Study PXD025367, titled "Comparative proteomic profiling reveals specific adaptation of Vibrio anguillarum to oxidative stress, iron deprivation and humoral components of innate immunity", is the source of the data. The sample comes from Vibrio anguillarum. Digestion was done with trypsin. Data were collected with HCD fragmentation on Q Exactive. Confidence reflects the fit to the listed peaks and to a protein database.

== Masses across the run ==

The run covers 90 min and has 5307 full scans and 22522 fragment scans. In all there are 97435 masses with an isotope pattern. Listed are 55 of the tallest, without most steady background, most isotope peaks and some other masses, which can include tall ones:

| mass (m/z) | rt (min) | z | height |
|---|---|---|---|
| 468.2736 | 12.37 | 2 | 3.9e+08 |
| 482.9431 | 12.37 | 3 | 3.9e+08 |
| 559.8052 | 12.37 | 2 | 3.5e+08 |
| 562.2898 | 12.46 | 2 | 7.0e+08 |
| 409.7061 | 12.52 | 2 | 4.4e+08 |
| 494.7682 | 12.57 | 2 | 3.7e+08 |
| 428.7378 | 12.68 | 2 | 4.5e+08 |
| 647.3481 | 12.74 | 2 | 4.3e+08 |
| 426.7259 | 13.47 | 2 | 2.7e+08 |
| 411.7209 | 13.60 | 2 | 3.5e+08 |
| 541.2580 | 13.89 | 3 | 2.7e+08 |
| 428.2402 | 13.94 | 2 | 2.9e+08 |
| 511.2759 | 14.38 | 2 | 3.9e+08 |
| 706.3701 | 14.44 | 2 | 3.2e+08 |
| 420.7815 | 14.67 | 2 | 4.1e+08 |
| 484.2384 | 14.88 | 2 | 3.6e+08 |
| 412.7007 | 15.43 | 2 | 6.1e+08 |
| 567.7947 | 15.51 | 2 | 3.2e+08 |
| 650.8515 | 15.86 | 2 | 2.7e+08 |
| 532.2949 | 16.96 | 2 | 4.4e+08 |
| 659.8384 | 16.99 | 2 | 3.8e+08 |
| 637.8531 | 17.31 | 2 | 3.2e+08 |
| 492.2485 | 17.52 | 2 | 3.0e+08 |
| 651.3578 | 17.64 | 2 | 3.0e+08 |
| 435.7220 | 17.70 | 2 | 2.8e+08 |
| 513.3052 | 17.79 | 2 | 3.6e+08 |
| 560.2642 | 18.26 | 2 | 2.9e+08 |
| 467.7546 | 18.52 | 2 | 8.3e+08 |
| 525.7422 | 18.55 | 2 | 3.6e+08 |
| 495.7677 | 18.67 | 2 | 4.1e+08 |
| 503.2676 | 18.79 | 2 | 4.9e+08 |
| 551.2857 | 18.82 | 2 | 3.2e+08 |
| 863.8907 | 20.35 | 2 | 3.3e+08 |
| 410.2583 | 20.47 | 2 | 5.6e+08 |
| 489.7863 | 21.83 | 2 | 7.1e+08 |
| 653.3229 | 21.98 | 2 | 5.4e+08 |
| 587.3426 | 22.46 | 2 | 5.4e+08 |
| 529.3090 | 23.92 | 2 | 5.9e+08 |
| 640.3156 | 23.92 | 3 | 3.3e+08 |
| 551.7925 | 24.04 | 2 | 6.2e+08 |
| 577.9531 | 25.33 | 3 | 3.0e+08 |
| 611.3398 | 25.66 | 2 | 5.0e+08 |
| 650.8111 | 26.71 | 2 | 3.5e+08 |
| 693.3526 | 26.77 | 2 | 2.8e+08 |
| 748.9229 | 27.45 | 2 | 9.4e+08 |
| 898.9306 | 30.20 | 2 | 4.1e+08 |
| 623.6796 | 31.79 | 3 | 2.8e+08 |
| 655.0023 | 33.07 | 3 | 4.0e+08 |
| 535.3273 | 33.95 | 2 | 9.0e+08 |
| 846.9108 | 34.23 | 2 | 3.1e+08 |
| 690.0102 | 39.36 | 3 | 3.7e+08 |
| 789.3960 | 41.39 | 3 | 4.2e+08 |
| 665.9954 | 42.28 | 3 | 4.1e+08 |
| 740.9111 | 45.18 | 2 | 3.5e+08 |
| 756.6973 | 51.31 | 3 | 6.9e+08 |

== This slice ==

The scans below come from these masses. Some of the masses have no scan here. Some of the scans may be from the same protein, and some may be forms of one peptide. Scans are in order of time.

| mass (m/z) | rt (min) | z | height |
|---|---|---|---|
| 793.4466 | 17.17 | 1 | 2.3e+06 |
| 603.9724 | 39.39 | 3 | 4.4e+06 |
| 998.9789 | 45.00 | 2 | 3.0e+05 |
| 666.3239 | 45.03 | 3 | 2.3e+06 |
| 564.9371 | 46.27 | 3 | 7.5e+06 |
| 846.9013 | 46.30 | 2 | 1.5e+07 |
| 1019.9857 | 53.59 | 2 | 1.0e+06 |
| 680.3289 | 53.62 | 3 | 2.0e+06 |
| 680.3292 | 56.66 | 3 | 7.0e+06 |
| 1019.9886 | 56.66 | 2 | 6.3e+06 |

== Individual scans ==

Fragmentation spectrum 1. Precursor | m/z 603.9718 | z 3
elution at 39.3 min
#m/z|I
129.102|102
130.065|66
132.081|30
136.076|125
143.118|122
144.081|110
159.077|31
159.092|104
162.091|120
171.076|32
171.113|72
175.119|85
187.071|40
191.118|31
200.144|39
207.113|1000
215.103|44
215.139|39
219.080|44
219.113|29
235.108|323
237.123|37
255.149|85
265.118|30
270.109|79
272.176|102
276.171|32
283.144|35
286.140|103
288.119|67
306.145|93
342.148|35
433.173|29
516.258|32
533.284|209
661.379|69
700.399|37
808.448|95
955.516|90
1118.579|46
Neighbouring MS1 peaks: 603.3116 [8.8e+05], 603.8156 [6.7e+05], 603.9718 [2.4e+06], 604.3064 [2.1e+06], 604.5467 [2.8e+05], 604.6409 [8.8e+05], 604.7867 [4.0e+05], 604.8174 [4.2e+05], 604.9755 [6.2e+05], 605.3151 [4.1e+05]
Peptide matches:
#1 SFAVDATYFFKPNFR (prob. 0.99)
Source protein: Major outer membrane protein OmpU (ompU, Q8GD13)
Fragment annotation:
| m/z | ion |
|---|---|
| 175.119 | y1 |
| 533.284 | y4 |
| 661.379 | y5 |
| 808.448 | y6 |
| 955.516 | y7 |
| 1118.579 | y8 |
| 235.108 | b2 |
| 306.145 | b3 |
| 516.258 | y4-NH3 |
| 207.113 | a2 |
| 143.118 | AV-CO internal |
| 159.077 | DA-CO internal |
| 171.113 | AV internal |
| 187.071 | DA internal |
| 191.118 | FA-CO internal |
| 215.103 | VD internal |
| 219.113 | FA internal |
| 237.123 | TY-CO internal |
| 265.118 | TY internal |
| 270.109 | DAT-H2O internal |
| 276.171 | FK internal |
| 286.140 | AVD internal |
| 288.119 | DAT internal |
| 136.076 | imm Y |

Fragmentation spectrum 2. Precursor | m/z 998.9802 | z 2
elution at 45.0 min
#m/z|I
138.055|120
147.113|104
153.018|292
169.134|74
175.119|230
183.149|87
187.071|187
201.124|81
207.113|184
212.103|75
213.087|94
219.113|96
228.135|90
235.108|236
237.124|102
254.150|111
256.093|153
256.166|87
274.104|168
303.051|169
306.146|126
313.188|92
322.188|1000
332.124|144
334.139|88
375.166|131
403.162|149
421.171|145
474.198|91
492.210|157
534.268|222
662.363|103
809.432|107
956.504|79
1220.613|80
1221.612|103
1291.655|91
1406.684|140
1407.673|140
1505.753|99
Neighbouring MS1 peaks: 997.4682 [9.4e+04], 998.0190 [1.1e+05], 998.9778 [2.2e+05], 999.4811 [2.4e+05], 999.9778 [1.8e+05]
Peptide matches:
#1 ADSFAVDATYFFKPN[Deamidated]FR (prob. 0.99)
Source protein: Major outer membrane protein OmpU (ompU, Q8GD13)
Fragment annotation:
| m/z | ion |
|---|---|
| 175.119 | y1 |
| 322.188 | y2 |
| 534.268 | y4 |
| 662.363 | y5 |
| 809.432 | y6 |
| 956.504 | y7 |
| 1220.613 | y9 |
| 1291.655 | y10 |
| 1406.684 | y11 |
| 1505.753 | y12 |
| 187.071 | b2 |
| 274.104 | b3 |
| 421.171 | b4 |
| 492.210 | b5 |
| 256.093 | b3-H2O |
| 403.162 | b4-H2O |
| 474.198 | b5-H2O |
| 207.113 | SF-CO internal |
| 213.087 | PN[Deamidated] internal |
| 219.113 | FA internal |
| 235.108 | SF internal |
| 306.146 | SFA internal |
| 1221.612 | y9 iso1 |

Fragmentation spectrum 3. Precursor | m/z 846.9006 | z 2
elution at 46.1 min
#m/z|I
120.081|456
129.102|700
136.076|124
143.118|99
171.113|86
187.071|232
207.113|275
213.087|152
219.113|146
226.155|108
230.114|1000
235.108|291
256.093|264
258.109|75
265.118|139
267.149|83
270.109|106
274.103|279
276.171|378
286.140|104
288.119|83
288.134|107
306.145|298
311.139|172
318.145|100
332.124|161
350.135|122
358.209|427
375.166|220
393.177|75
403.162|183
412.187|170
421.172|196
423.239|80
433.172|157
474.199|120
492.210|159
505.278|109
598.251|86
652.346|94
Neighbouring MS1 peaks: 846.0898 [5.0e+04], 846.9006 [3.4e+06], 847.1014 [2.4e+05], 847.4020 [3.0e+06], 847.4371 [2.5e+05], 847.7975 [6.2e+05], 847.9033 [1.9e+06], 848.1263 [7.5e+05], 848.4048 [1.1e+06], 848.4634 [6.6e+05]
Compared with scan 2, this peptide measures about 304.16 Da lighter. Recurring here: scan 2's b2, b3, b4 and b5. Moved by the same mass: that scan's y4 to 230.114 (y2 here), y5 to 358.209 (y3 here), y6 to 505.278 (y4 here), y7 to 652.346 (y5 here).
Peptide matches:
#1 ADSFAVDATYFFKPN (prob. 0.99)
Source protein: Major outer membrane protein OmpU (ompU, Q8GD13)
Fragment annotation:
| m/z | ion |
|---|---|
| 230.114 | y2 |
| 358.209 | y3 |
| 505.278 | y4 |
| 652.346 | y5 |
| 187.071 | b2 |
| 274.103 | b3 |
| 421.172 | b4 |
| 492.210 | b5 |
| 213.087 | y2-NH3 |
| 256.093 | b3-H2O |
| 403.162 | b4-H2O |
| 474.199 | b5-H2O |
| 393.177 | a4 |
| 143.118 | AV-CO internal |
| 171.113 | AV internal |
| 207.113 | SF-CO internal |
| 219.113 | FA internal |
| 226.155 | KP internal |
| 235.108 | SF internal |
| 265.118 | TY internal |
| 270.109 | DAT-H2O internal |
| 276.171 | FK internal |
| 286.140 | AVD internal |
| 288.119 | DAT internal |
| 288.134 | SFA-H2O internal |
| 306.145 | SFA internal |
| 311.139 | YF internal |
| 332.124 | DSF-H2O internal |
| 350.135 | DSF internal |
| 412.187 | TYF internal |
| 423.239 | FFK internal |
| 120.081 | imm F |
| 136.076 | imm Y |

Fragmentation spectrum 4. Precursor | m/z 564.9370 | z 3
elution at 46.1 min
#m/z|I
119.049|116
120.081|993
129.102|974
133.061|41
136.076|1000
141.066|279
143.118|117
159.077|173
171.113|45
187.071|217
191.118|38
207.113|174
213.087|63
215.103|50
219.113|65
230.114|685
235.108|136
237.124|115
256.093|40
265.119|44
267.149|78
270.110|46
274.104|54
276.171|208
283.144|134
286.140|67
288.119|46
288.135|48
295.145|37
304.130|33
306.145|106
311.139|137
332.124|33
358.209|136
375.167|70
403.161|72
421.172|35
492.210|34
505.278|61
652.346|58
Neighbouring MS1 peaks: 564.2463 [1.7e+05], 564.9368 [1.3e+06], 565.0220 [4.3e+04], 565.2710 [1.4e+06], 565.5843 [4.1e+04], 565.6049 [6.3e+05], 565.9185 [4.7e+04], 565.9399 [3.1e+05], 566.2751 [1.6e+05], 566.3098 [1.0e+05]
Same neutral mass as scan 3, at another charge and at about the same time. The peaks in common include that scan's b2, b3, b4, b5, y2, y3, y4 and y5.
Peptide matches:
#1 ADSFAVDATYFFKPN (prob. 0.99)
Source protein: Major outer membrane protein OmpU (ompU, Q8GD13)
Fragment annotation:
| m/z | ion |
|---|---|
| 133.061 | y1 |
| 230.114 | y2 |
| 358.209 | y3 |
| 505.278 | y4 |
| 652.346 | y5 |
| 187.071 | b2 |
| 274.104 | b3 |
| 421.172 | b4 |
| 492.210 | b5 |
| 213.087 | y2-NH3 |
| 256.093 | b3-H2O |
| 403.161 | b4-H2O |
| 159.077 | a2 |
| 143.118 | AV-CO internal |
| 171.113 | AV internal |
| 191.118 | FA-CO internal |
| 207.113 | SF-CO internal |
| 215.103 | VD internal |
| 219.113 | FA internal |
| 235.108 | SF internal |
| 237.124 | TY-CO internal |
| 265.119 | TY internal |
| 267.149 | FF-CO internal |
| 270.110 | DAT-H2O internal |
| 276.171 | FK internal |
| 283.144 | YF-CO internal |
| 286.140 | AVD internal |
| 288.119 | DAT internal |
| 288.135 | SFA-H2O internal |
| 295.145 | FF internal |
| 306.145 | SFA internal |
| 311.139 | YF internal |
| 120.081 | imm F |
| 136.076 | imm Y |

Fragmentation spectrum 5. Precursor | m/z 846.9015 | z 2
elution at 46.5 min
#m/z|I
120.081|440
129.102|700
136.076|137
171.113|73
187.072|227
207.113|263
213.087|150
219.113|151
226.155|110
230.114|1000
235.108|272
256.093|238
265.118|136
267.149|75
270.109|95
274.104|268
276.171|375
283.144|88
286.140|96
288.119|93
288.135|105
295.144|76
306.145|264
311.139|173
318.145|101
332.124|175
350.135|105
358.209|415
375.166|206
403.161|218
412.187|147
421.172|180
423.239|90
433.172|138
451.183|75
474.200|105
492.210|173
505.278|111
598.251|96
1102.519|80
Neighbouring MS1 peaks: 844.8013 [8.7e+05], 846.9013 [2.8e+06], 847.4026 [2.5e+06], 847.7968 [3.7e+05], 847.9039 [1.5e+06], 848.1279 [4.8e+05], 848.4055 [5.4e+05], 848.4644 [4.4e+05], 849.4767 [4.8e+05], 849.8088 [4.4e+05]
Same neutral mass as scan 4, at another charge and at about the same time. Recurring here: that scan's b2, b3, b4, b5, y2, y3 and y4.
Peptide matches:
#1 ADSFAVDATYFFKPN (prob. 0.99)
Source protein: Major outer membrane protein OmpU (ompU, Q8GD13)
Fragment annotation:
| m/z | ion |
|---|---|
| 230.114 | y2 |
| 358.209 | y3 |
| 505.278 | y4 |
| 1102.519 | y9 |
| 187.072 | b2 |
| 274.104 | b3 |
| 421.172 | b4 |
| 492.210 | b5 |
| 213.087 | y2-NH3 |
| 256.093 | b3-H2O |
| 403.161 | b4-H2O |
| 474.200 | b5-H2O |
| 171.113 | AV internal |
| 207.113 | SF-CO internal |
| 219.113 | FA internal |
| 226.155 | KP internal |
| 235.108 | SF internal |
| 265.118 | TY internal |
| 267.149 | FF-CO internal |
| 270.109 | DAT-H2O internal |
| 276.171 | FK internal |
| 283.144 | YF-CO internal |
| 286.140 | AVD internal |
| 288.119 | DAT internal |
| 288.135 | SFA-H2O internal |
| 295.144 | FF internal |
| 306.145 | SFA internal |
| 311.139 | YF internal |
| 332.124 | DSF-H2O internal |
| 350.135 | DSF internal |
| 412.187 | TYF internal |
| 423.239 | FFK internal |
| 451.183 | DATY internal |
| 120.081 | imm F |
| 136.076 | imm Y |

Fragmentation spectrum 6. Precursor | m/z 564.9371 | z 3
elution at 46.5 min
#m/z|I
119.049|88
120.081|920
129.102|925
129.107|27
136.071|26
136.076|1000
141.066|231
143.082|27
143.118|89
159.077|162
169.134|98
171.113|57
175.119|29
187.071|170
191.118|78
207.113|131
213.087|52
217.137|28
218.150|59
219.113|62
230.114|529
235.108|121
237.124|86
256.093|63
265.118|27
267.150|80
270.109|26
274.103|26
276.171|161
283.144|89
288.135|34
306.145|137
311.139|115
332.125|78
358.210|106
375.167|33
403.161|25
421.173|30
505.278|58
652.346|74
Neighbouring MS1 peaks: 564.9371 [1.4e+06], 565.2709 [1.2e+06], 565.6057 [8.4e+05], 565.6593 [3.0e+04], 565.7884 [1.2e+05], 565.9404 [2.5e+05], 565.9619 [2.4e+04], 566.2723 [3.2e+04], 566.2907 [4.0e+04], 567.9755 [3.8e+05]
The same precursor as scan 4 and at about the same time. Recurring here: scan 4's b2, b3, b4, y2, y3, y4 and y5.
Peptide matches:
#1 ADSFAVDATYFFKPN (prob. 0.99)
Source protein: Major outer membrane protein OmpU (ompU, Q8GD13)
Fragment annotation:
| m/z | ion |
|---|---|
| 230.114 | y2 |
| 358.210 | y3 |
| 505.278 | y4 |
| 652.346 | y5 |
| 187.071 | b2 |
| 274.103 | b3 |
| 421.173 | b4 |
| 213.087 | y2-NH3 |
| 256.093 | b3-H2O |
| 403.161 | b4-H2O |
| 159.077 | a2 |
| 143.118 | AV-CO internal |
| 171.113 | AV internal |
| 191.118 | FA-CO internal |
| 207.113 | SF-CO internal |
| 219.113 | FA internal |
| 235.108 | SF internal |
| 237.124 | TY-CO internal |
| 265.118 | TY internal |
| 276.171 | FK internal |
| 283.144 | YF-CO internal |
| 288.135 | SFA-H2O internal |
| 306.145 | SFA internal |
| 311.139 | YF internal |
| 120.081 | imm F |
| 136.076 | imm Y |

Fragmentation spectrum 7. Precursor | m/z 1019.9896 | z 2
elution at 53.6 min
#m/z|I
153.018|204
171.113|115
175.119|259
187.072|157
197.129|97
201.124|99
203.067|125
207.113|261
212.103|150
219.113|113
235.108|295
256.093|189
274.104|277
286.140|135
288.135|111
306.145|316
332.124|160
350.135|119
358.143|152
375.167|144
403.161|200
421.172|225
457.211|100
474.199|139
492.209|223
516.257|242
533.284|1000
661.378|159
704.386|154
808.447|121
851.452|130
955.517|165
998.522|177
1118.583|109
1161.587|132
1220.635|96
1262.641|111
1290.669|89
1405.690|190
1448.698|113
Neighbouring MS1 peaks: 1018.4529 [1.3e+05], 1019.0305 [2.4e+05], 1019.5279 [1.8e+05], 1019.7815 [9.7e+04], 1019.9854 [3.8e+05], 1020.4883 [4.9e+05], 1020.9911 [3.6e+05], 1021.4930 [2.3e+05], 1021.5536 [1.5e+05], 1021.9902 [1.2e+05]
Relative to scan 2, this peptide measures about 42.02 Da heavier. The peaks in common include that scan's b2, b3, b4, b5 and y1. Shifted by that mass: scan 2's y5 to 704.386, y6 to 851.452, y7 to 998.522, y9 to 1262.641, y11 to 1448.698.
Peptide matches:
#1 ADSFAVDATYFFK[Carbamyl]PNFR (prob. 0.90)
Source protein: Major outer membrane protein OmpU (ompU, Q8GD13)
Fragment annotation:
| m/z | ion |
|---|---|
| 175.119 | y1 |
| 533.284 | y4 |
| 704.386 | y5 |
| 851.452 | y6 |
| 998.522 | y7 |
| 1161.587 | y8 |
| 1262.641 | y9 |
| 1448.698 | y11 |
| 187.072 | b2 |
| 274.104 | b3 |
| 421.172 | b4 |
| 492.209 | b5 |
| 516.257 | y4-NH3 |
| 256.093 | b3-H2O |
| 403.161 | b4-H2O |
| 474.199 | b5-H2O |
| 171.113 | AV internal |
| 203.067 | DS internal |
| 207.113 | SF-CO internal |
| 212.103 | PN internal |
| 219.113 | FA internal |
| 235.108 | SF internal |
| 286.140 | AVD internal |
| 288.135 | SFA-H2O internal |
| 306.145 | SFA internal |
| 332.124 | DSF-H2O internal |
| 350.135 | DSF internal |

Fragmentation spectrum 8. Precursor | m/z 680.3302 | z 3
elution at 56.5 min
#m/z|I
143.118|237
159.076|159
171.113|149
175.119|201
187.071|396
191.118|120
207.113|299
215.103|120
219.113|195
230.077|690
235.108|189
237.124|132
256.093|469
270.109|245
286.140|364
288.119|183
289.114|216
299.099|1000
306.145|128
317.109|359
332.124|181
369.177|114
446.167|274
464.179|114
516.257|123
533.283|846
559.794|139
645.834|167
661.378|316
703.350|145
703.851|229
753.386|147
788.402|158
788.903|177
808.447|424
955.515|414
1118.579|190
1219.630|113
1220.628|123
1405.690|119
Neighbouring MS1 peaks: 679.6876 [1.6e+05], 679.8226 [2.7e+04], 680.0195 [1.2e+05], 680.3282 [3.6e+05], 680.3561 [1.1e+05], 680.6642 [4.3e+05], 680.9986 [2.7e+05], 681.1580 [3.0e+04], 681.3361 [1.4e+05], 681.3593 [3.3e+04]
Relative to scan 1, the neutral mass is about 229.08 Da heavier. The peaks in common include scan 1's y1, y4, y5, y6, y7 and y8. Moved by the same mass: that scan's b2 to 464.179 (b4 here).
Peptide matches:
#1 [Carbamyl]-ADSFAVDATYFFKPNFR (prob. 0.90)
Source protein: Major outer membrane protein OmpU (ompU, Q8GD13)
Fragment annotation:
| m/z | ion |
|---|---|
| 175.119 | y1 |
| 533.283 | y4 |
| 661.378 | y5 |
| 808.447 | y6 |
| 955.515 | y7 |
| 1118.579 | y8 |
| 559.794 | y8^2+ |
| 1219.630 | y9 |
| 645.834 | y10^2+ |
| 1405.690 | y11 |
| 703.350 | y11^2+ |
| 788.402 | y13^2+ |
| 230.077 | b2 |
| 317.109 | b3 |
| 464.179 | b4 |
| 516.257 | y4-NH3 |
| 299.099 | b3-H2O |
| 446.167 | b4-H2O |
| 289.114 | a3 |
| 143.118 | AV-CO internal |
| 159.076 | DA-CO internal |
| 171.113 | AV internal |
| 187.071 | DA internal |
| 191.118 | FA-CO internal |
| 207.113 | SF-CO internal |
| 215.103 | VD internal |
| 219.113 | FA internal |
| 235.108 | SF internal |
| 270.109 | DAT-H2O internal |
| 286.140 | AVD internal |
| 288.119 | DAT internal |
| 306.145 | SFA internal |
| 703.851 | y11^2+ iso1 |
| 788.903 | y13^2+ iso1 |
| 1220.628 | y9 iso1 |

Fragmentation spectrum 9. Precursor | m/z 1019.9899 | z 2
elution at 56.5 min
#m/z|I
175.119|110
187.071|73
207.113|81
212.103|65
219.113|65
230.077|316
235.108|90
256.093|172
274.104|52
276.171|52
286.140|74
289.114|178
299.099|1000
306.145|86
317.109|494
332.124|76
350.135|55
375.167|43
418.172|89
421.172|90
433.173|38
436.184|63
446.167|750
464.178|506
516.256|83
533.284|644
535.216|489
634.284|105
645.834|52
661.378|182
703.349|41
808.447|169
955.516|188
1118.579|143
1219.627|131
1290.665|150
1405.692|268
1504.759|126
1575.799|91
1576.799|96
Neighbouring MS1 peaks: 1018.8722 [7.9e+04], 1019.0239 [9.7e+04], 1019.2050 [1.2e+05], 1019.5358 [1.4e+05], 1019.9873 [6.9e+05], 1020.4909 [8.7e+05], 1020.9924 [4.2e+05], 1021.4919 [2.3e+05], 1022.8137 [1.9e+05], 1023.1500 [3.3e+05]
Same neutral mass as scan 8, in a different charge state and at about the same time. Shared peaks include that scan's y5, y6, y7, y8, y9, y10^2+, y11 and y11^2+.
Peptide matches:
#1 [Carbamyl]-ADSFAVDATYFFKPNFR (prob. 0.90)
Source protein: Major outer membrane protein OmpU (ompU, Q8GD13)
Fragment annotation:
| m/z | ion |
|---|---|
| 175.119 | y1 |
| 533.284 | y4 |
| 661.378 | y5 |
| 808.447 | y6 |
| 955.516 | y7 |
| 1118.579 | y8 |
| 1219.627 | y9 |
| 1290.665 | y10 |
| 645.834 | y10^2+ |
| 1405.692 | y11 |
| 703.349 | y11^2+ |
| 1504.759 | y12 |
| 1575.799 | y13 |
| 230.077 | b2 |
| 317.109 | b3 |
| 464.178 | b4 |
| 535.216 | b5 |
| 634.284 | b6 |
| 516.256 | y4-NH3 |
| 299.099 | b3-H2O |
| 446.167 | b4-H2O |
| 289.114 | a3 |
| 436.184 | a4 |
| 187.071 | DA internal |
| 207.113 | SF-CO internal |
| 212.103 | PN internal |
| 219.113 | FA internal |
| 235.108 | SF internal |
| 276.171 | FK internal |
| 286.140 | AVD internal |
| 306.145 | SFA internal |
| 332.124 | DSF-H2O internal |
| 350.135 | DSF internal |
| 421.172 | DSFA internal |
| 1576.799 | y13 iso1 |

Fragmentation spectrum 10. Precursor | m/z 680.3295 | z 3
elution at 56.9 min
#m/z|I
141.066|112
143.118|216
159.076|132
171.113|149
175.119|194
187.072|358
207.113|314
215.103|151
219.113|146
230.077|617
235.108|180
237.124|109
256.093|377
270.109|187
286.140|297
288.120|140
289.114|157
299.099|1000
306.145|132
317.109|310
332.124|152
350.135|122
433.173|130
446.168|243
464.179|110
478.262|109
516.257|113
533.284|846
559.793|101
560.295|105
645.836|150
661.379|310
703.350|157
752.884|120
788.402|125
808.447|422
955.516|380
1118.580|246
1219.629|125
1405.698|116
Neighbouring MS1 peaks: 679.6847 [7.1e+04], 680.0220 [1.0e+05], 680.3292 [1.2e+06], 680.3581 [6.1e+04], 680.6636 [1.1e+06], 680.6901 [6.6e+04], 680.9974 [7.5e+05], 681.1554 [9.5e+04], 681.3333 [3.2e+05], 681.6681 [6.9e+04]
The same neutral mass as scan 9, in a different charge state and at about the same time. Shared peaks include scan 9's y5, y6, y7, y8, y9, y10^2+, y11 and y11^2+.
Peptide matches:
#1 [Carbamyl]-ADSFAVDATYFFKPNFR (prob. 0.90)
Source protein: Major outer membrane protein OmpU (ompU, Q8GD13)
Fragment annotation:
| m/z | ion |
|---|---|
| 175.119 | y1 |
| 533.284 | y4 |
| 661.379 | y5 |
| 808.447 | y6 |
| 955.516 | y7 |
| 478.262 | y7^2+ |
| 1118.580 | y8 |
| 559.793 | y8^2+ |
| 1219.629 | y9 |
| 645.836 | y10^2+ |
| 1405.698 | y11 |
| 703.350 | y11^2+ |
| 752.884 | y12^2+ |
| 788.402 | y13^2+ |
| 230.077 | b2 |
| 317.109 | b3 |
| 464.179 | b4 |
| 516.257 | y4-NH3 |
| 299.099 | b3-H2O |
| 446.168 | b4-H2O |
| 289.114 | a3 |
| 143.118 | AV-CO internal |
| 159.076 | DA-CO internal |
| 171.113 | AV internal |
| 187.072 | DA internal |
| 207.113 | SF-CO internal |
| 215.103 | VD internal |
| 219.113 | FA internal |
| 235.108 | SF internal |
| 270.109 | DAT-H2O internal |
| 286.140 | AVD internal |
| 288.120 | DAT internal |
| 306.145 | SFA internal |
| 332.124 | DSF-H2O internal |
| 350.135 | DSF internal |
| 560.295 | y8^2+ iso1 |

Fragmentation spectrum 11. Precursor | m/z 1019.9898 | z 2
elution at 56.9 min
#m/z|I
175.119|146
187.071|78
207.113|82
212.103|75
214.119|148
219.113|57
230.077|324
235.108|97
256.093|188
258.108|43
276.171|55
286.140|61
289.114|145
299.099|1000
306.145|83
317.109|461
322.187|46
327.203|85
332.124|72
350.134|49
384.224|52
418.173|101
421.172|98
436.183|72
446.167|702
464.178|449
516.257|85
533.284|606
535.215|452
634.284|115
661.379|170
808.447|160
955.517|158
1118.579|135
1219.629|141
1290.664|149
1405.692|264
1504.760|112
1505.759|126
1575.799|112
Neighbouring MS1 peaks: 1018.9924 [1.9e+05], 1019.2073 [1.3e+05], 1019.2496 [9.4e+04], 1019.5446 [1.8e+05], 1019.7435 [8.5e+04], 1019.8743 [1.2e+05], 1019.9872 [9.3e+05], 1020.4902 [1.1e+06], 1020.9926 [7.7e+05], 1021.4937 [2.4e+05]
Same precursor as scan 9 and at about the same time. The peaks in common include scan 9's y6, y7, y8, y9, y10, y11, y12 and y13.
Peptide matches:
#1 [Carbamyl]-ADSFAVDATYFFKPNFR (prob. 0.90)
Source protein: Major outer membrane protein OmpU (ompU, Q8GD13)
Fragment annotation:
| m/z | ion |
|---|---|
| 175.119 | y1 |
| 322.187 | y2 |
| 533.284 | y4 |
| 661.379 | y5 |
| 808.447 | y6 |
| 955.517 | y7 |
| 1118.579 | y8 |
| 1219.629 | y9 |
| 1290.664 | y10 |
| 1405.692 | y11 |
| 1504.760 | y12 |
| 1575.799 | y13 |
| 230.077 | b2 |
| 317.109 | b3 |
| 464.178 | b4 |
| 535.215 | b5 |
| 634.284 | b6 |
| 516.257 | y4-NH3 |
| 299.099 | b3-H2O |
| 446.167 | b4-H2O |
| 289.114 | a3 |
| 436.183 | a4 |
| 187.071 | DA internal |
| 207.113 | SF-CO internal |
| 212.103 | PN internal |
| 219.113 | FA internal |
| 235.108 | SF internal |
| 276.171 | FK internal |
| 286.140 | AVD internal |
| 306.145 | SFA internal |
| 332.124 | DSF-H2O internal |
| 350.134 | DSF internal |
| 421.172 | DSFA internal |
| 1505.759 | y12 iso1 |

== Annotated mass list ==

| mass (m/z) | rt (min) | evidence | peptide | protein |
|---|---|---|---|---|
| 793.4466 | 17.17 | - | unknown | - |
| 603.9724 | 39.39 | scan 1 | SFAVDATYFFKPNFR | ompU |
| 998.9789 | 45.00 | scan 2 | ADSFAVDATYFFKPN[Deamidated]FR | ompU |
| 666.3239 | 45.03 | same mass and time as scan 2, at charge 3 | ADSFAVDATYFFKPN[Deamidated]FR | ompU |
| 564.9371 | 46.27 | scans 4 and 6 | ADSFAVDATYFFKPN | ompU |
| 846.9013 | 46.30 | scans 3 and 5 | ADSFAVDATYFFKPN | ompU |
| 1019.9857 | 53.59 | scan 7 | ADSFAVDATYFFK[Carbamyl]PNFR | ompU |
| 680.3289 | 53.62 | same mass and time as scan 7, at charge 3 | ADSFAVDATYFFK[Carbamyl]PNFR | ompU |
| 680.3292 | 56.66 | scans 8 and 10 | [Carbamyl]-ADSFAVDATYFFKPNFR | ompU |
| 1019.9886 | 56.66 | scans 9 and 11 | [Carbamyl]-ADSFAVDATYFFKPNFR | ompU |

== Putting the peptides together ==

- Scans 1, 2, 3, 4, 5, 6, 7, 8, 9, 10 and 11: 3 peptides of Major outer membrane protein OmpU (ompU, Q8GD13). These scans cover residues 282-298 of its 330 residues.